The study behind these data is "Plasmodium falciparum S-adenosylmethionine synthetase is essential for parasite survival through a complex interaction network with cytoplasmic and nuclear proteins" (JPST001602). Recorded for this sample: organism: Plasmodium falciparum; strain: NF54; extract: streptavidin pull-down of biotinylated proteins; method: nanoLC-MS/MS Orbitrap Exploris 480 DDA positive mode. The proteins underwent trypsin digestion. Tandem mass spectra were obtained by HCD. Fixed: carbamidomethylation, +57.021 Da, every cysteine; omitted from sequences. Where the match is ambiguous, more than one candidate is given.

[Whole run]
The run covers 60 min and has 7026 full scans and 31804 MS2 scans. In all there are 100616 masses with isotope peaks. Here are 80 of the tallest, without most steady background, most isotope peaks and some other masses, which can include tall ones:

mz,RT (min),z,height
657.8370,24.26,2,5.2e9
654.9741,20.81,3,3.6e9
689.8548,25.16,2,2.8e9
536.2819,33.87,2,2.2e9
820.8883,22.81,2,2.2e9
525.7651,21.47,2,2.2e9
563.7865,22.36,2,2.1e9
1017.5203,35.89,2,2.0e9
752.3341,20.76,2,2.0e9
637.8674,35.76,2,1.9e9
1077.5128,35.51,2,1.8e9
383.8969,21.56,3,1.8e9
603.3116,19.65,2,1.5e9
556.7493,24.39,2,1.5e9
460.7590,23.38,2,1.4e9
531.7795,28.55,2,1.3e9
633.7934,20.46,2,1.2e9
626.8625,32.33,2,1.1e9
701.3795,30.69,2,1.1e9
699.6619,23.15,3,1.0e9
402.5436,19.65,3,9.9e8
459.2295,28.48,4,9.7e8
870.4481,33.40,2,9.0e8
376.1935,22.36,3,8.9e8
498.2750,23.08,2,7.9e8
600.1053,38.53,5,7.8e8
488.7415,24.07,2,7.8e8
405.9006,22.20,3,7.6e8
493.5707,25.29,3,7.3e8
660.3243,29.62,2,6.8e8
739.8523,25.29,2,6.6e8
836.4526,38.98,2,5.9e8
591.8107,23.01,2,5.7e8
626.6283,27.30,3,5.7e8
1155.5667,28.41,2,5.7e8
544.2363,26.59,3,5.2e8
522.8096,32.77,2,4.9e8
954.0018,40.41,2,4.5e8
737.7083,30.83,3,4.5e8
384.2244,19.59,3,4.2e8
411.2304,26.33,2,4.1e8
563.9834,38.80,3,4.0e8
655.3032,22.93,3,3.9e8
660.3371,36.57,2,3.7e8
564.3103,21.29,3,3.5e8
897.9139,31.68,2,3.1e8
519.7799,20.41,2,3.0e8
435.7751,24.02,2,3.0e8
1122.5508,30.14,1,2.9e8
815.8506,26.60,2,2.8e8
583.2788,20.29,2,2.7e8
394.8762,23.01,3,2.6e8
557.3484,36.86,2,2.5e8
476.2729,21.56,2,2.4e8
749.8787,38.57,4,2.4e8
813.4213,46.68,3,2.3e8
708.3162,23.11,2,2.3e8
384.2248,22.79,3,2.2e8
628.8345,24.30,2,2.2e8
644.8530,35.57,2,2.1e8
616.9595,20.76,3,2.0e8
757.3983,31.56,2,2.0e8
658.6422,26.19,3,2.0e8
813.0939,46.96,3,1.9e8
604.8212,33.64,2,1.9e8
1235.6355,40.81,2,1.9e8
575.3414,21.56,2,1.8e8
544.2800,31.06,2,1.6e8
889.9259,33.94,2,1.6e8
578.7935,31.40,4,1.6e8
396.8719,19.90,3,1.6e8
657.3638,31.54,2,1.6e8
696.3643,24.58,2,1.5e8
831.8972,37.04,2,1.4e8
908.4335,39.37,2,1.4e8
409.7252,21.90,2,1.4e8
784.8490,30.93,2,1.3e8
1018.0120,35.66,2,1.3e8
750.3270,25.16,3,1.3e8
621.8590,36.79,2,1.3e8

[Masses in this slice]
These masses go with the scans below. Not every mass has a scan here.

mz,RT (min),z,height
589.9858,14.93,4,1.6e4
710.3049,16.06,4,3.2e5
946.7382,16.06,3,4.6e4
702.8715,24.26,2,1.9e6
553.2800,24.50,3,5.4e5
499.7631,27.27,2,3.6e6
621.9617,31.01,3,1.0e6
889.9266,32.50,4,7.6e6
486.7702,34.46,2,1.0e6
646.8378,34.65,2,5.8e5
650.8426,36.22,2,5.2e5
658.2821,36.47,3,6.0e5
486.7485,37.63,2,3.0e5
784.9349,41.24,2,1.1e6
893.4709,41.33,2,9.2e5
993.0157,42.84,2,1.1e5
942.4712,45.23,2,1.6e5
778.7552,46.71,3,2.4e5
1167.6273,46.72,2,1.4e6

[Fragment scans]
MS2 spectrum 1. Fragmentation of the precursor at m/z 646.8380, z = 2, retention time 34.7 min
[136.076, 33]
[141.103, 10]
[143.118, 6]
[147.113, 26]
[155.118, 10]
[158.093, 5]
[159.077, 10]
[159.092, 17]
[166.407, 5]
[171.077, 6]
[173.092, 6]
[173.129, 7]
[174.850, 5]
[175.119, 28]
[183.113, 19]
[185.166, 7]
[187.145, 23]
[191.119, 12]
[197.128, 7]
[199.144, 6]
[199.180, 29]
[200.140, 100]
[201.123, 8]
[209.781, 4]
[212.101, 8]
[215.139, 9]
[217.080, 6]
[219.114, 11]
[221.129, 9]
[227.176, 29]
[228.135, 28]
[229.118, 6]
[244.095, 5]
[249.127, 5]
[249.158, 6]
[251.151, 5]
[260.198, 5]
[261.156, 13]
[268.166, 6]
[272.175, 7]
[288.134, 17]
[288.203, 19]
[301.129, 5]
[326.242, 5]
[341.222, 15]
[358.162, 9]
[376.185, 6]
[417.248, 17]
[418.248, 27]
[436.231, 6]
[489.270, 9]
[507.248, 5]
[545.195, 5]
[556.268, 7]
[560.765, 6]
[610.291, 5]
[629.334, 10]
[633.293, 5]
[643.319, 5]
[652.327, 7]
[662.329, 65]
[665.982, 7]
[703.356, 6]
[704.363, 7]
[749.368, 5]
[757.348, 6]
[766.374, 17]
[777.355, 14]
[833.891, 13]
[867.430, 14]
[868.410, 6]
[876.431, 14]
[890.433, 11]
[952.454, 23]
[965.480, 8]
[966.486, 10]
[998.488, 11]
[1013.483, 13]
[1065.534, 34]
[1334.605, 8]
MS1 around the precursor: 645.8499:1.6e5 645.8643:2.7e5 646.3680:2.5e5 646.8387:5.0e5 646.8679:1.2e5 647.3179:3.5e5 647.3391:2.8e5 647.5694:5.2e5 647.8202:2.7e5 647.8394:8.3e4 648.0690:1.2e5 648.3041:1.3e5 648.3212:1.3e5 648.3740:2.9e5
Candidate sequences:
  NILWNYLDNK - 99%
Matched peaks: {"136.076": "Imm-Y", "147.113": "y1", "159.092": "Imm-W", "200.140": "a2", "228.135": "b2", "261.156": "y2", "341.222": "b3", "376.185": "y3", "489.270": "y4", "652.327": "y5", "766.374": "y6", "952.454": "y7", "1065.534": "y8"}

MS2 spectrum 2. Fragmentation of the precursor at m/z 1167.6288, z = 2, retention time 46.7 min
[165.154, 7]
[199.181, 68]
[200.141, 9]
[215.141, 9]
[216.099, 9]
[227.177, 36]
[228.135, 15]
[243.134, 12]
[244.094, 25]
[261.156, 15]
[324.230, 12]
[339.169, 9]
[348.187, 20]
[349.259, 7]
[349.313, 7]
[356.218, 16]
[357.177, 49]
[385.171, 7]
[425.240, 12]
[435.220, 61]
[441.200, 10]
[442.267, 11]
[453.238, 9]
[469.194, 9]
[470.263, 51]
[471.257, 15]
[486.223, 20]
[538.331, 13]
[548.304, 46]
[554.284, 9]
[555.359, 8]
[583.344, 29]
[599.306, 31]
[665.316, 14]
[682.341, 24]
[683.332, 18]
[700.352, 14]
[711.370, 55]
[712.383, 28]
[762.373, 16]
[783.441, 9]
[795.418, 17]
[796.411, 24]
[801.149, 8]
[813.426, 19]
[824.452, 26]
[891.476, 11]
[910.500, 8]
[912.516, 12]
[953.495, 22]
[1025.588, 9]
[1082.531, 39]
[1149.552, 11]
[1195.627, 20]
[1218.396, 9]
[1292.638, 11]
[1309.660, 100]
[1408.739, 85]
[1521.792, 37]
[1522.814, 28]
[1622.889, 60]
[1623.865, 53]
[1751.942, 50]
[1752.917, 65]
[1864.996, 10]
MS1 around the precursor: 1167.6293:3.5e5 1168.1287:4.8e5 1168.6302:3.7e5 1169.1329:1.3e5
Candidate sequences:
  IIENLETLVNLEELYLSSNK - 99%
Matched peaks: {"199.181": "a2", "200.141": "internal NL-CO", "215.141": "internal TL", "216.099": "internal EN-CO", "227.177": "b2", "228.135": "internal NL", "243.134": "internal IE", "244.094": "internal EN", "261.156": "y2", "339.169": "internal IEN-H2O", "348.187": "y3", "356.218": "b3", "357.177": "internal IEN", "435.220": "y4", "442.267": "a4", "453.238": "b4-NH3", "470.263": "b4", "486.223": "internal ENLE", "548.304": "y5", "583.344": "b5", "711.370": "y6", "712.383": "b6", "795.418": "b7-H2O", "796.411": "b7-NH3", "813.426": "b7", "824.452": "y7", "953.495": "y8", "1025.588": "b9", "1082.531": "y9", "1195.627": "y10", "1292.638": "y11-NH3", "1309.660": "y11", "1408.739": "y12", "1521.792": "y13", "1622.889": "y14", "1623.865": "b14", "1864.996": "y16"}

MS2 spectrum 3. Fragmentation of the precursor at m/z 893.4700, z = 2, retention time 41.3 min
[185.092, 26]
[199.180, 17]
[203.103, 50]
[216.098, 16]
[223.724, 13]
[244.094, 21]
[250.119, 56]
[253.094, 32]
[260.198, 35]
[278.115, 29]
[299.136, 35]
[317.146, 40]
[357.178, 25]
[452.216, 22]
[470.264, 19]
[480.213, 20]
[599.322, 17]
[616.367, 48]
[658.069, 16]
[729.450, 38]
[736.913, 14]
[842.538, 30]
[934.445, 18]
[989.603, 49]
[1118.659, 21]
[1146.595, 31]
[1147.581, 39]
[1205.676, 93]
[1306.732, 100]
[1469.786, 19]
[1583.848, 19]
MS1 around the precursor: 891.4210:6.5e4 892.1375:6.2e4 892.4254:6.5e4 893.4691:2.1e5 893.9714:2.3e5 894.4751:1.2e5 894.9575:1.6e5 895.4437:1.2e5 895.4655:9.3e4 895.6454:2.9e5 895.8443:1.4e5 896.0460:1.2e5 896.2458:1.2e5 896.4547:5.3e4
Candidate sequences:
  TTNYTSEFLINELIK - 99%
Matched peaks: {"185.092": "b2-H2O", "203.103": "b2", "216.098": "internal TN", "244.094": "internal NE", "250.119": "internal NY-CO", "260.198": "y2", "278.115": "internal NY", "299.136": "b3-H2O", "317.146": "b3", "357.178": "internal INE", "452.216": "a4", "470.264": "internal LINE", "480.213": "b4", "616.367": "y5", "729.450": "y6", "842.538": "y7", "989.603": "y8", "1118.659": "y9", "1205.676": "y10", "1306.732": "y11", "1469.786": "y12", "1583.848": "y13"}

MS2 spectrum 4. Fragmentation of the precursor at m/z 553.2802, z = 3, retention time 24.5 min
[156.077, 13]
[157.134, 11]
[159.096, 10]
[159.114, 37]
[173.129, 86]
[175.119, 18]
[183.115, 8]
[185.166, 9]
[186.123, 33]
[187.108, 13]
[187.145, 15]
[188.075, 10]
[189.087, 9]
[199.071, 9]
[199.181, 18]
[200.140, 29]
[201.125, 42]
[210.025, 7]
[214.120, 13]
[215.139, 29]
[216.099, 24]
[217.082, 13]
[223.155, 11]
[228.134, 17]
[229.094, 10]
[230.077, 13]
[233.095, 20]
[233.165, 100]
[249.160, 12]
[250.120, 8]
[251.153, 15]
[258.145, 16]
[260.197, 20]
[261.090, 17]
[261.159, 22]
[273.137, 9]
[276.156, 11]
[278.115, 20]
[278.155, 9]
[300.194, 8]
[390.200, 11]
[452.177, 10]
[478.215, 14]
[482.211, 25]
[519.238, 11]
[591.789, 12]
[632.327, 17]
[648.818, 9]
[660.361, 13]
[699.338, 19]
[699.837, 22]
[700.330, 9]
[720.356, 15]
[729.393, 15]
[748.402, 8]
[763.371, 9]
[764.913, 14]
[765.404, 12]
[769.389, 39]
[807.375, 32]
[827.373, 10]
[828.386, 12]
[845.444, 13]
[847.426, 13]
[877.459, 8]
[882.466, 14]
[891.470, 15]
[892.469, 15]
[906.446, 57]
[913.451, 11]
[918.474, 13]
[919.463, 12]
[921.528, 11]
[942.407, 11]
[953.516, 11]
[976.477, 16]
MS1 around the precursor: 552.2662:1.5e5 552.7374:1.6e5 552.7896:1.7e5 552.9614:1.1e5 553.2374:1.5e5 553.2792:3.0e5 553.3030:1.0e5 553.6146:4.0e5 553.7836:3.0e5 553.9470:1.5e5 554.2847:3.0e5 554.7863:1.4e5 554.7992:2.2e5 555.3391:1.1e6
Candidate sequences:
  FITNNDAIHLENEK - 99%
Matched peaks: {"233.165": "a2", "258.145": "y2-H2O", "261.159": "b2", "276.156": "y2", "390.200": "y3", "519.238": "y4", "591.789": "y10 2+", "632.327": "y5", "648.818": "y11 2+", "699.338": "y12 2+", "699.837": "y12 2+ M+1", "769.389": "y6", "882.466": "y7", "953.516": "y8"}

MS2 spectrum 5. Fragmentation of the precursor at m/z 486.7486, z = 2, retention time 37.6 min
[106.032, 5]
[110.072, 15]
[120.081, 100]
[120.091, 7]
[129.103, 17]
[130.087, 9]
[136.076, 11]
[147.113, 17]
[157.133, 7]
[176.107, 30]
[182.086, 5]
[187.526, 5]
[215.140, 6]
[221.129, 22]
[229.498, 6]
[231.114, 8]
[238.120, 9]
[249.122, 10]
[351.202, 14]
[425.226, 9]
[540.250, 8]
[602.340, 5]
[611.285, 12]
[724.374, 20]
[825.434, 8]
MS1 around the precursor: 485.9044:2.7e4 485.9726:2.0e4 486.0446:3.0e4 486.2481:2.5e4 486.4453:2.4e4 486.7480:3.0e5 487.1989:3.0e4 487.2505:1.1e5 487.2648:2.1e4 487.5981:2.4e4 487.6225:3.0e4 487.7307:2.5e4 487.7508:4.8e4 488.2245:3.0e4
Candidate sequences:
  FTLADFMK - 99%
Matched peaks: {"120.081": "Imm-F", "129.103": "y1-H2O", "130.087": "y1-NH3", "147.113": "y1", "215.140": "internal TL", "221.129": "a2", "231.114": "b2-H2O", "249.122": "b2", "425.226": "y3", "540.250": "y4", "611.285": "y5", "724.374": "y6", "825.434": "y7"}

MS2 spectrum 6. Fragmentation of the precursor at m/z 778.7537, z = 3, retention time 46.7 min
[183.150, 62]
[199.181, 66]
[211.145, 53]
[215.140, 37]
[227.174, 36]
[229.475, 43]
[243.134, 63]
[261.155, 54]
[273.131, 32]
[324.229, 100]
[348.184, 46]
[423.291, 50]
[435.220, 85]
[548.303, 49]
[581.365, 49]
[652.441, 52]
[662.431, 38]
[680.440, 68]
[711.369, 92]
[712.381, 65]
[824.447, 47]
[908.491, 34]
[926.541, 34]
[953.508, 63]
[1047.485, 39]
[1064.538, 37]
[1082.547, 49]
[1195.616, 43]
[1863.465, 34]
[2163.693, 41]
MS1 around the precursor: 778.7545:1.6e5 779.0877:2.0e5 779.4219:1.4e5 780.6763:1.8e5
The same neutral mass as scan 2, at another charge and at about the same time. The peaks in common include scan 2's y3, y4, y5, y6, y7, y8, y9 and y10.
Candidate sequences:
  IIENLETLVNLEELYLSSNK - 99%
Matched peaks: {"199.181": "a2", "215.140": "internal TL", "227.174": "b2", "243.134": "internal IE", "261.155": "y2", "348.184": "y3", "435.220": "y4", "548.303": "y5", "711.369": "y6", "712.381": "b6", "824.447": "y7", "908.491": "b8-H2O", "953.508": "y8", "1064.538": "y9-H2O", "1082.547": "y9", "1195.616": "y10"}

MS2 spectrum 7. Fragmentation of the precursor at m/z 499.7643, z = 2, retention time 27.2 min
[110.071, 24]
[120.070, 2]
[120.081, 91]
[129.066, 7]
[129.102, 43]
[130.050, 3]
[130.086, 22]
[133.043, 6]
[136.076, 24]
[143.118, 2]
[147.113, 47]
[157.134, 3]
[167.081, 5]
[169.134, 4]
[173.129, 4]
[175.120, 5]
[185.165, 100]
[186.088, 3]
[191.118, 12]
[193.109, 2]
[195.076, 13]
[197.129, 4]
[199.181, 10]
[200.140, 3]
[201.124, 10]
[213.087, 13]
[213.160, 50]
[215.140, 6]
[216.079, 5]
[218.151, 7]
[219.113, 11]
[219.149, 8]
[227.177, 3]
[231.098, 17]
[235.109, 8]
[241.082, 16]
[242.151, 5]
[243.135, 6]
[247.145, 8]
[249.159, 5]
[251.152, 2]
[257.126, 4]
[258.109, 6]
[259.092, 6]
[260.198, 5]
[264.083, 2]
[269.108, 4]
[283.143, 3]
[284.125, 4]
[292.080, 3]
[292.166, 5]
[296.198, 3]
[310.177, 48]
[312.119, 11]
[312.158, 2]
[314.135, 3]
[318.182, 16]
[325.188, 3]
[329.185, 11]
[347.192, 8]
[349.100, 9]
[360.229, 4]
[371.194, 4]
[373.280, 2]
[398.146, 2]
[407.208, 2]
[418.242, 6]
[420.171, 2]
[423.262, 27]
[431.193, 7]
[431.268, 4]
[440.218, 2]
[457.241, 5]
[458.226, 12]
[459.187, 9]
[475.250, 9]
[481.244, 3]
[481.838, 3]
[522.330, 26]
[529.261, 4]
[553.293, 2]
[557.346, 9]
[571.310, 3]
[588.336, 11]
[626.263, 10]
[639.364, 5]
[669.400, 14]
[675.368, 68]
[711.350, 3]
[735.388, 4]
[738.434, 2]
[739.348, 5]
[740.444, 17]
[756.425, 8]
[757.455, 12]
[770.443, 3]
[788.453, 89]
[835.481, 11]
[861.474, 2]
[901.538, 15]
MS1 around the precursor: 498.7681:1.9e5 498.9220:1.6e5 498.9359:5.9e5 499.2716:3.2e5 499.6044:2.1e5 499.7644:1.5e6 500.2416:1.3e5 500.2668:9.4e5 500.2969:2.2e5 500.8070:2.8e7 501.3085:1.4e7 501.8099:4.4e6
Candidate sequences:
  EEAFVIYK - 99%
Matched peaks: {"120.081": "Imm-F", "129.102": "y1-H2O", "130.086": "y1-NH3", "136.076": "Imm-Y", "147.113": "y1", "231.098": "a2", "241.082": "b2-H2O", "259.092": "b2", "292.166": "y2-H2O", "310.177": "y2", "312.119": "b3-H2O", "318.182": "internal AFV", "360.229": "internal FVI", "423.262": "y3", "431.268": "internal AFVI", "459.187": "b4-H2O", "522.330": "y4", "669.400": "y5", "740.444": "y6"}
Probably mixed in: HMEIDIIK/2 at m/z 499.77, with y2 260.198, b2 269.108, y3 373.280, b5 626.263, b6 739.348, y7 861.474

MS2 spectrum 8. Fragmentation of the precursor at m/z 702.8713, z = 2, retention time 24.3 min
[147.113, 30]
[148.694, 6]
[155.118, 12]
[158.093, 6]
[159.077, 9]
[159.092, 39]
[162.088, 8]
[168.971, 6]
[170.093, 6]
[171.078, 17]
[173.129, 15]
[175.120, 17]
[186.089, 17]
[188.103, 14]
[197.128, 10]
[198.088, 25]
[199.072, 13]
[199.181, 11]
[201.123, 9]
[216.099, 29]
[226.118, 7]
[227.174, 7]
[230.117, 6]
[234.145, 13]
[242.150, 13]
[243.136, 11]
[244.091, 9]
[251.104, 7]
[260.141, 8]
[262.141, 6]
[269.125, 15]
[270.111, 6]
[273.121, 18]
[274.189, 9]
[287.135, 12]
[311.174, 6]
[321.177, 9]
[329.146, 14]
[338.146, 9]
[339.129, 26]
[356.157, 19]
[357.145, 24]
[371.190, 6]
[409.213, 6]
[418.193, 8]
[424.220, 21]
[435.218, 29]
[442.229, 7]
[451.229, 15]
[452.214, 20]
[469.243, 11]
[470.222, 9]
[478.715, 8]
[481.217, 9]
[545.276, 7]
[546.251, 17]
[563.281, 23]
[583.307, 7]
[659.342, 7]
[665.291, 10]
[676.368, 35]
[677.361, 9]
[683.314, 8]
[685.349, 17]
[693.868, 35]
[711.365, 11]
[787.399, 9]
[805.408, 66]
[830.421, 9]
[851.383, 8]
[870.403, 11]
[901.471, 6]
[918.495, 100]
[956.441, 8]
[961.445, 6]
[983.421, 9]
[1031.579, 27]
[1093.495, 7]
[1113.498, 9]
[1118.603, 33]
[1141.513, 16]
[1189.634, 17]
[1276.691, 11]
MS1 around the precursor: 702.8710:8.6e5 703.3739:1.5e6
Candidate sequences:
  QSASIIELQNSSK - 99%
Matched peaks: {"147.113": "y1", "159.077": "internal SA", "173.129": "internal SI-CO", "188.103": "a2", "198.088": "b2-H2O", "199.072": "b2-NH3", "199.181": "internal II-CO", "201.123": "internal SI", "216.099": "b2", "227.174": "internal II", "234.145": "y2", "242.150": "internal LQ", "243.136": "internal IE", "269.125": "b3-H2O", "270.111": "b3-NH3", "287.135": "b3", "321.177": "y3", "356.157": "b4-H2O", "357.145": "b4-NH3", "418.193": "y4-NH3", "435.218": "y4", "451.229": "y8-NH3 2+", "469.243": "b5-H2O", "470.222": "b5-NH3", "545.276": "y5-H2O", "546.251": "y5-NH3", "563.281": "y5", "583.307": "b6-NH3", "659.342": "y6-NH3", "676.368": "y6", "693.868": "precursor-H2O 2+", "711.365": "b7-H2O", "787.399": "y7-H2O", "805.408": "y7", "901.471": "y8-NH3", "918.495": "y8", "1031.579": "y9", "1118.603": "y10", "1189.634": "y11", "1276.691": "y12"}

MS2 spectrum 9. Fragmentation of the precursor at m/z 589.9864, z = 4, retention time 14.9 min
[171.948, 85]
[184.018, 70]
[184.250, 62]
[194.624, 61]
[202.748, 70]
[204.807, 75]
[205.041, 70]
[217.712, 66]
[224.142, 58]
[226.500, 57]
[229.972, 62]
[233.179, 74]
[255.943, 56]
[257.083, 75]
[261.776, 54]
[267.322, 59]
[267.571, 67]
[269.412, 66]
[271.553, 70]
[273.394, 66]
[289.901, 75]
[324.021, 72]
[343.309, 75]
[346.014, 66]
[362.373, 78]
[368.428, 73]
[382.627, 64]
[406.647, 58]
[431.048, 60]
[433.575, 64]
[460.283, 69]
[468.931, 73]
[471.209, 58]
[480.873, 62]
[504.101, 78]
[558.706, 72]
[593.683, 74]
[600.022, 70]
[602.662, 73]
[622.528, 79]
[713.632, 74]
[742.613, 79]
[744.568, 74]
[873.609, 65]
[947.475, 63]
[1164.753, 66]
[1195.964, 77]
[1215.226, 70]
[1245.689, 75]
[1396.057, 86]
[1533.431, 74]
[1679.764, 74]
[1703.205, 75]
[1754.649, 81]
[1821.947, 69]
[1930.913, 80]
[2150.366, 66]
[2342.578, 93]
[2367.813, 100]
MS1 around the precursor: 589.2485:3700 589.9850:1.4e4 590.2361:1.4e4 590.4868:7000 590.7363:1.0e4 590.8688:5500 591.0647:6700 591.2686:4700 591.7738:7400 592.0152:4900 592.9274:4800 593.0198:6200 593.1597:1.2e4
Candidate sequences: not identified

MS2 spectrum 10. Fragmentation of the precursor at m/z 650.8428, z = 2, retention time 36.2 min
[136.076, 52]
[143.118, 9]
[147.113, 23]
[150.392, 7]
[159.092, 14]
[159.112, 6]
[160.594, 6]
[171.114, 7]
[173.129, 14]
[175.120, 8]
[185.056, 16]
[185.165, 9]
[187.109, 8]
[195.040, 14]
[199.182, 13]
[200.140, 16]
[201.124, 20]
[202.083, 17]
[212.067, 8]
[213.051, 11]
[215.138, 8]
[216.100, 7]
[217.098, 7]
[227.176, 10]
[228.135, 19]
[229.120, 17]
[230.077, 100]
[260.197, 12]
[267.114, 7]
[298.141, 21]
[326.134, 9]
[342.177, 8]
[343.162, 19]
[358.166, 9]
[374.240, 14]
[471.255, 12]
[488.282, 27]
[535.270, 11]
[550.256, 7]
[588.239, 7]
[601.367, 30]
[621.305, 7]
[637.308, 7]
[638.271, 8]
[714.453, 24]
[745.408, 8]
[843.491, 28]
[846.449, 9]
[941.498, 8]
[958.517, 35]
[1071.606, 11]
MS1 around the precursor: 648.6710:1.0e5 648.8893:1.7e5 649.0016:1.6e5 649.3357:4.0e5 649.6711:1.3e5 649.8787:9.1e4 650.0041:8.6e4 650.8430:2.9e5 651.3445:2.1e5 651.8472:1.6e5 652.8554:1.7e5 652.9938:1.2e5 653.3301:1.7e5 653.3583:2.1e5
Candidate sequences:
  DNLDELINNLK - 99%
Matched peaks: {"147.113": "y1", "199.182": "internal LI-CO", "200.140": "internal NL-CO", "201.124": "internal LD-CO", "202.083": "a2", "212.067": "b2-H2O", "213.051": "b2-NH3", "227.176": "internal LI", "228.135": "internal NL", "229.120": "internal LD", "230.077": "b2", "260.197": "y2", "326.134": "b3-NH3", "342.177": "internal INN", "343.162": "b3", "374.240": "y3", "471.255": "y4-NH3", "488.282": "y4", "601.367": "y5", "714.453": "y6", "843.491": "y7", "941.498": "y8-NH3", "958.517": "y8", "1071.606": "y9"}

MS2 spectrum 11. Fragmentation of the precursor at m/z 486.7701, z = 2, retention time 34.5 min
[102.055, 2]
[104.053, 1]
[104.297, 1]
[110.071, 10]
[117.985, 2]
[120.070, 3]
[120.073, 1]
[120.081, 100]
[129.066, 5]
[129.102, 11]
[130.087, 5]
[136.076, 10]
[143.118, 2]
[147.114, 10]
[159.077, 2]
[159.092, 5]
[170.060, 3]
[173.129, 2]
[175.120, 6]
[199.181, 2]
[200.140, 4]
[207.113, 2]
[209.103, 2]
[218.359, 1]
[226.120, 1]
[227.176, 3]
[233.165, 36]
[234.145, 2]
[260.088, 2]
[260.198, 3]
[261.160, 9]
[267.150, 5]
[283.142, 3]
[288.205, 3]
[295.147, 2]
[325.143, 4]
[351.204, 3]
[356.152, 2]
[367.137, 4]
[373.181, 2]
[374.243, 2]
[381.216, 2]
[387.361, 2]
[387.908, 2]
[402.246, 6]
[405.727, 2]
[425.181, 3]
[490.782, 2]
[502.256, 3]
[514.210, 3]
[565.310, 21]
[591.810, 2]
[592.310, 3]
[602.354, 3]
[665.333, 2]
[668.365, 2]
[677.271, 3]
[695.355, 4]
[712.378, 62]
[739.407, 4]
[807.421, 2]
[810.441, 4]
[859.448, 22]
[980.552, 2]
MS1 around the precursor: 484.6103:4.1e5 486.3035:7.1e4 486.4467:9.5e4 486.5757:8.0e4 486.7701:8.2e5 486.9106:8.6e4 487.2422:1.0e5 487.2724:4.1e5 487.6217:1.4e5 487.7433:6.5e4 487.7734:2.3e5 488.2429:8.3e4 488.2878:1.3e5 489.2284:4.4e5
Candidate sequences:
  LFFYNLR - 99%
Matched peaks: {"120.081": "Imm-F", "136.076": "Imm-Y", "175.120": "y1", "233.165": "a2", "261.160": "b2", "267.150": "internal FF-CO", "288.205": "y2", "295.147": "internal FF", "402.246": "y3", "425.181": "internal FYN", "565.310": "y4", "695.355": "y5-NH3", "712.378": "y5", "859.448": "y6"}

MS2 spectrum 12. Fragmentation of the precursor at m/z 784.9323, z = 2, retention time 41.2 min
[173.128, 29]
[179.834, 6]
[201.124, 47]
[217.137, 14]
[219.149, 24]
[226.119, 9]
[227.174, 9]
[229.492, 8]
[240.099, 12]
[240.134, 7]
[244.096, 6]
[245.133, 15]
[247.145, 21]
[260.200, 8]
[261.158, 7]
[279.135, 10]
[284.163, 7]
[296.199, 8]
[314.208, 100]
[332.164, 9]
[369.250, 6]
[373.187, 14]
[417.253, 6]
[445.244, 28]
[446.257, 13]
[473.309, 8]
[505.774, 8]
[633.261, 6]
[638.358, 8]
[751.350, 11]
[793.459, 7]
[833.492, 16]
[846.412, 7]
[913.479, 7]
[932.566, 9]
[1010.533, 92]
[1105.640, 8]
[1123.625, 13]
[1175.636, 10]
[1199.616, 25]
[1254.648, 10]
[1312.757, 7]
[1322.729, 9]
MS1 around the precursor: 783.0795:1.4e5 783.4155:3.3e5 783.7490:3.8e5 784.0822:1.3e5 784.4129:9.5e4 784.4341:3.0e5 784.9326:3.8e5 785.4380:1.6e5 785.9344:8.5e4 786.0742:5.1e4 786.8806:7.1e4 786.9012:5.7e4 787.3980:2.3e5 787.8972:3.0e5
Candidate sequences:
  VFFDQVNFVNVIK - 90%
Matched peaks: {"219.149": "a2", "247.145": "b2", "260.200": "y2", "417.253": "y7 2+", "473.309": "y4", "833.492": "y7", "932.566": "y8", "1175.636": "y10", "1322.729": "y11"}
Probably mixed in: SLIMIPQFYNTIK/2 at m/z 784.43, with b2 201.124, b3 314.208, y5 638.358, y7 913.479, y8 1010.533, y9 1123.625

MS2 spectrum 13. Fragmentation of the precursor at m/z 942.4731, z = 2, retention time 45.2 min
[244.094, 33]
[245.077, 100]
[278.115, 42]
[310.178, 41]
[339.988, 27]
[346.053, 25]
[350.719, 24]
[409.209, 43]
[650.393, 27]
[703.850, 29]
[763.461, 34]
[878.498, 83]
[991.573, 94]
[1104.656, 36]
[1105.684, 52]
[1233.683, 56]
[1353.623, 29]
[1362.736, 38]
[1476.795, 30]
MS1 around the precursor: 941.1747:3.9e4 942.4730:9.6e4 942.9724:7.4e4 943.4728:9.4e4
Candidate sequences:
  DEYNEEIIDLLNLYK - 99%
Matched peaks: {"244.094": "internal NE", "245.077": "b2", "278.115": "internal YN", "310.178": "y2", "650.393": "y5", "763.461": "y6", "878.498": "y7", "991.573": "y8", "1104.656": "y9", "1362.736": "y11", "1476.795": "y12"}

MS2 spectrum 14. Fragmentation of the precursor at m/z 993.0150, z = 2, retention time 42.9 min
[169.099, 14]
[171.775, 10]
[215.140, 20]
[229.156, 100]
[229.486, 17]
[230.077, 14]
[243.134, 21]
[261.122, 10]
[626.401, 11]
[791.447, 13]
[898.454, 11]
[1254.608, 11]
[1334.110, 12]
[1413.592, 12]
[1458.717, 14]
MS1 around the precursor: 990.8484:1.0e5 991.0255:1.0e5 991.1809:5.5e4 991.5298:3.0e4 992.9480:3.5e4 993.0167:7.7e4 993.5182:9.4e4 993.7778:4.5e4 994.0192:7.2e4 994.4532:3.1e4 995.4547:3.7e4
Candidate sequences:
  NDVGVLYHLDFNALGQPL - 60%
Matched peaks: {"229.156": "y2", "230.077": "b2", "898.454": "b8", "1458.717": "b13"}

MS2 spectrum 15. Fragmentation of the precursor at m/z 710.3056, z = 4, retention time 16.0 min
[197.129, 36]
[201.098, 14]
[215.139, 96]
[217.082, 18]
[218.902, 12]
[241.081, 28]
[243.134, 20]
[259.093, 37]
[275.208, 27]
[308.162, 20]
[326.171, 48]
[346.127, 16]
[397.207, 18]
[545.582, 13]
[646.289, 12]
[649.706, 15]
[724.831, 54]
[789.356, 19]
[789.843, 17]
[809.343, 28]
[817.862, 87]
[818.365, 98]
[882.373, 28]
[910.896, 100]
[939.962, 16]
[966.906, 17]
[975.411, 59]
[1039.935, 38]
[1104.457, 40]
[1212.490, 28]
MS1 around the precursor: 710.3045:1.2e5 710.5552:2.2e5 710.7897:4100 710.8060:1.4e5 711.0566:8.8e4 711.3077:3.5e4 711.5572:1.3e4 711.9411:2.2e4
Candidate sequences:
  EITASEEEEGEGEGEREGEEEEEKK - 90%
Matched peaks: {"215.139": "a2", "217.082": "internal SE", "241.081": "internal EE-H2O", "243.134": "b2", "259.093": "internal EE", "275.208": "y2", "326.171": "b3-H2O", "346.127": "internal SEE", "397.207": "b4-H2O", "545.582": "y14 3+", "724.831": "y12 2+", "789.356": "y13 2+", "809.343": "y14-NH3 2+", "817.862": "y14 2+", "818.365": "y14 2+ M+1", "882.373": "y15 2+", "910.896": "y16 2+", "966.906": "y17-NH3 2+", "975.411": "y17 2+", "1039.935": "y18 2+", "1104.457": "y19 2+", "1212.490": "y21 2+"}

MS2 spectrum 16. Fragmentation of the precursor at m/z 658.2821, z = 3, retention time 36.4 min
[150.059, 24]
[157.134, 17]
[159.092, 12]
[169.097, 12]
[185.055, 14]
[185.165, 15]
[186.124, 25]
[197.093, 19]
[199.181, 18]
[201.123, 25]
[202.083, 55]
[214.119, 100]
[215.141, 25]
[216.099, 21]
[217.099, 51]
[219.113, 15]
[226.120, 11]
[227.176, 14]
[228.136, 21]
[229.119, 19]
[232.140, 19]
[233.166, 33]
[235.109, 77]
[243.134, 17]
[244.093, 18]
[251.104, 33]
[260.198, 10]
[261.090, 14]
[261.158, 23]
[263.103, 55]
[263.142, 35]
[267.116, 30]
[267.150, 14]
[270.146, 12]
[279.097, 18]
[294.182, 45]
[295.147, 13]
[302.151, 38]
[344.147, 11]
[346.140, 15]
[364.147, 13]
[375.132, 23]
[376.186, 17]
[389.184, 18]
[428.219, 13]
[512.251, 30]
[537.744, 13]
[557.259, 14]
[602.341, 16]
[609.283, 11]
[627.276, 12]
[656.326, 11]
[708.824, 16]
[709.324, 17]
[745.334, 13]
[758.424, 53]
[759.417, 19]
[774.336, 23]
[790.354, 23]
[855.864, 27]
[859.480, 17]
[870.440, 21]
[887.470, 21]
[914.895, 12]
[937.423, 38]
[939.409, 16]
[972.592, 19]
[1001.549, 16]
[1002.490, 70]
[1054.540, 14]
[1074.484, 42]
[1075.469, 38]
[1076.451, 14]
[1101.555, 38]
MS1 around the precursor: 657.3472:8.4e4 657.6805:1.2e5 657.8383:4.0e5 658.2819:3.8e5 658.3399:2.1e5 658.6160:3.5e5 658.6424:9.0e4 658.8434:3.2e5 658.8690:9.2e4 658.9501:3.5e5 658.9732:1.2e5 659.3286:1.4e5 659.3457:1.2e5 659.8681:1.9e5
Candidate sequences:
  FDYMENVHFYDSMFK - 99%
Matched peaks: {"235.109": "a2", "263.103": "b2", "294.182": "y2", "375.132": "internal MEN", "512.251": "y4", "537.744": "y8 2+", "627.276": "y5", "708.824": "y11 2+", "709.324": "y11 2+ M+1", "774.336": "y12 2+", "790.354": "y6", "855.864": "y13 2+", "937.423": "y7", "1074.484": "y8"}

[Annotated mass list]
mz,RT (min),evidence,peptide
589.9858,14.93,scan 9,no label
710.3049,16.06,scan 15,EITASEEEEGEGEGEREGEEEEEKK
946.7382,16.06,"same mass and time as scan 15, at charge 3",EITASEEEEGEGEGEREGEEEEEKK
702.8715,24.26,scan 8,QSASIIELQNSSK
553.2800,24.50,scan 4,FITNNDAIHLENEK
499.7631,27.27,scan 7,EEAFVIYK
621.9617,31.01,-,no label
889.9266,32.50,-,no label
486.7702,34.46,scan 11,LFFYNLR
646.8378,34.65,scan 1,NILWNYLDNK
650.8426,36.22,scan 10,DNLDELINNLK
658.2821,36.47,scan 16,FDYMENVHFYDSMFK
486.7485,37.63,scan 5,FTLADFMK
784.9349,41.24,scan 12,VFFDQVNFVNVIK
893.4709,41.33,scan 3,TTNYTSEFLINELIK
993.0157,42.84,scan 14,NDVGVLYHLDFNALGQPL (uncertain)
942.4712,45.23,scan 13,DEYNEEIIDLLNLYK
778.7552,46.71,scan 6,IIENLETLVNLEELYLSSNK
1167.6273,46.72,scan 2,IIENLETLVNLEELYLSSNK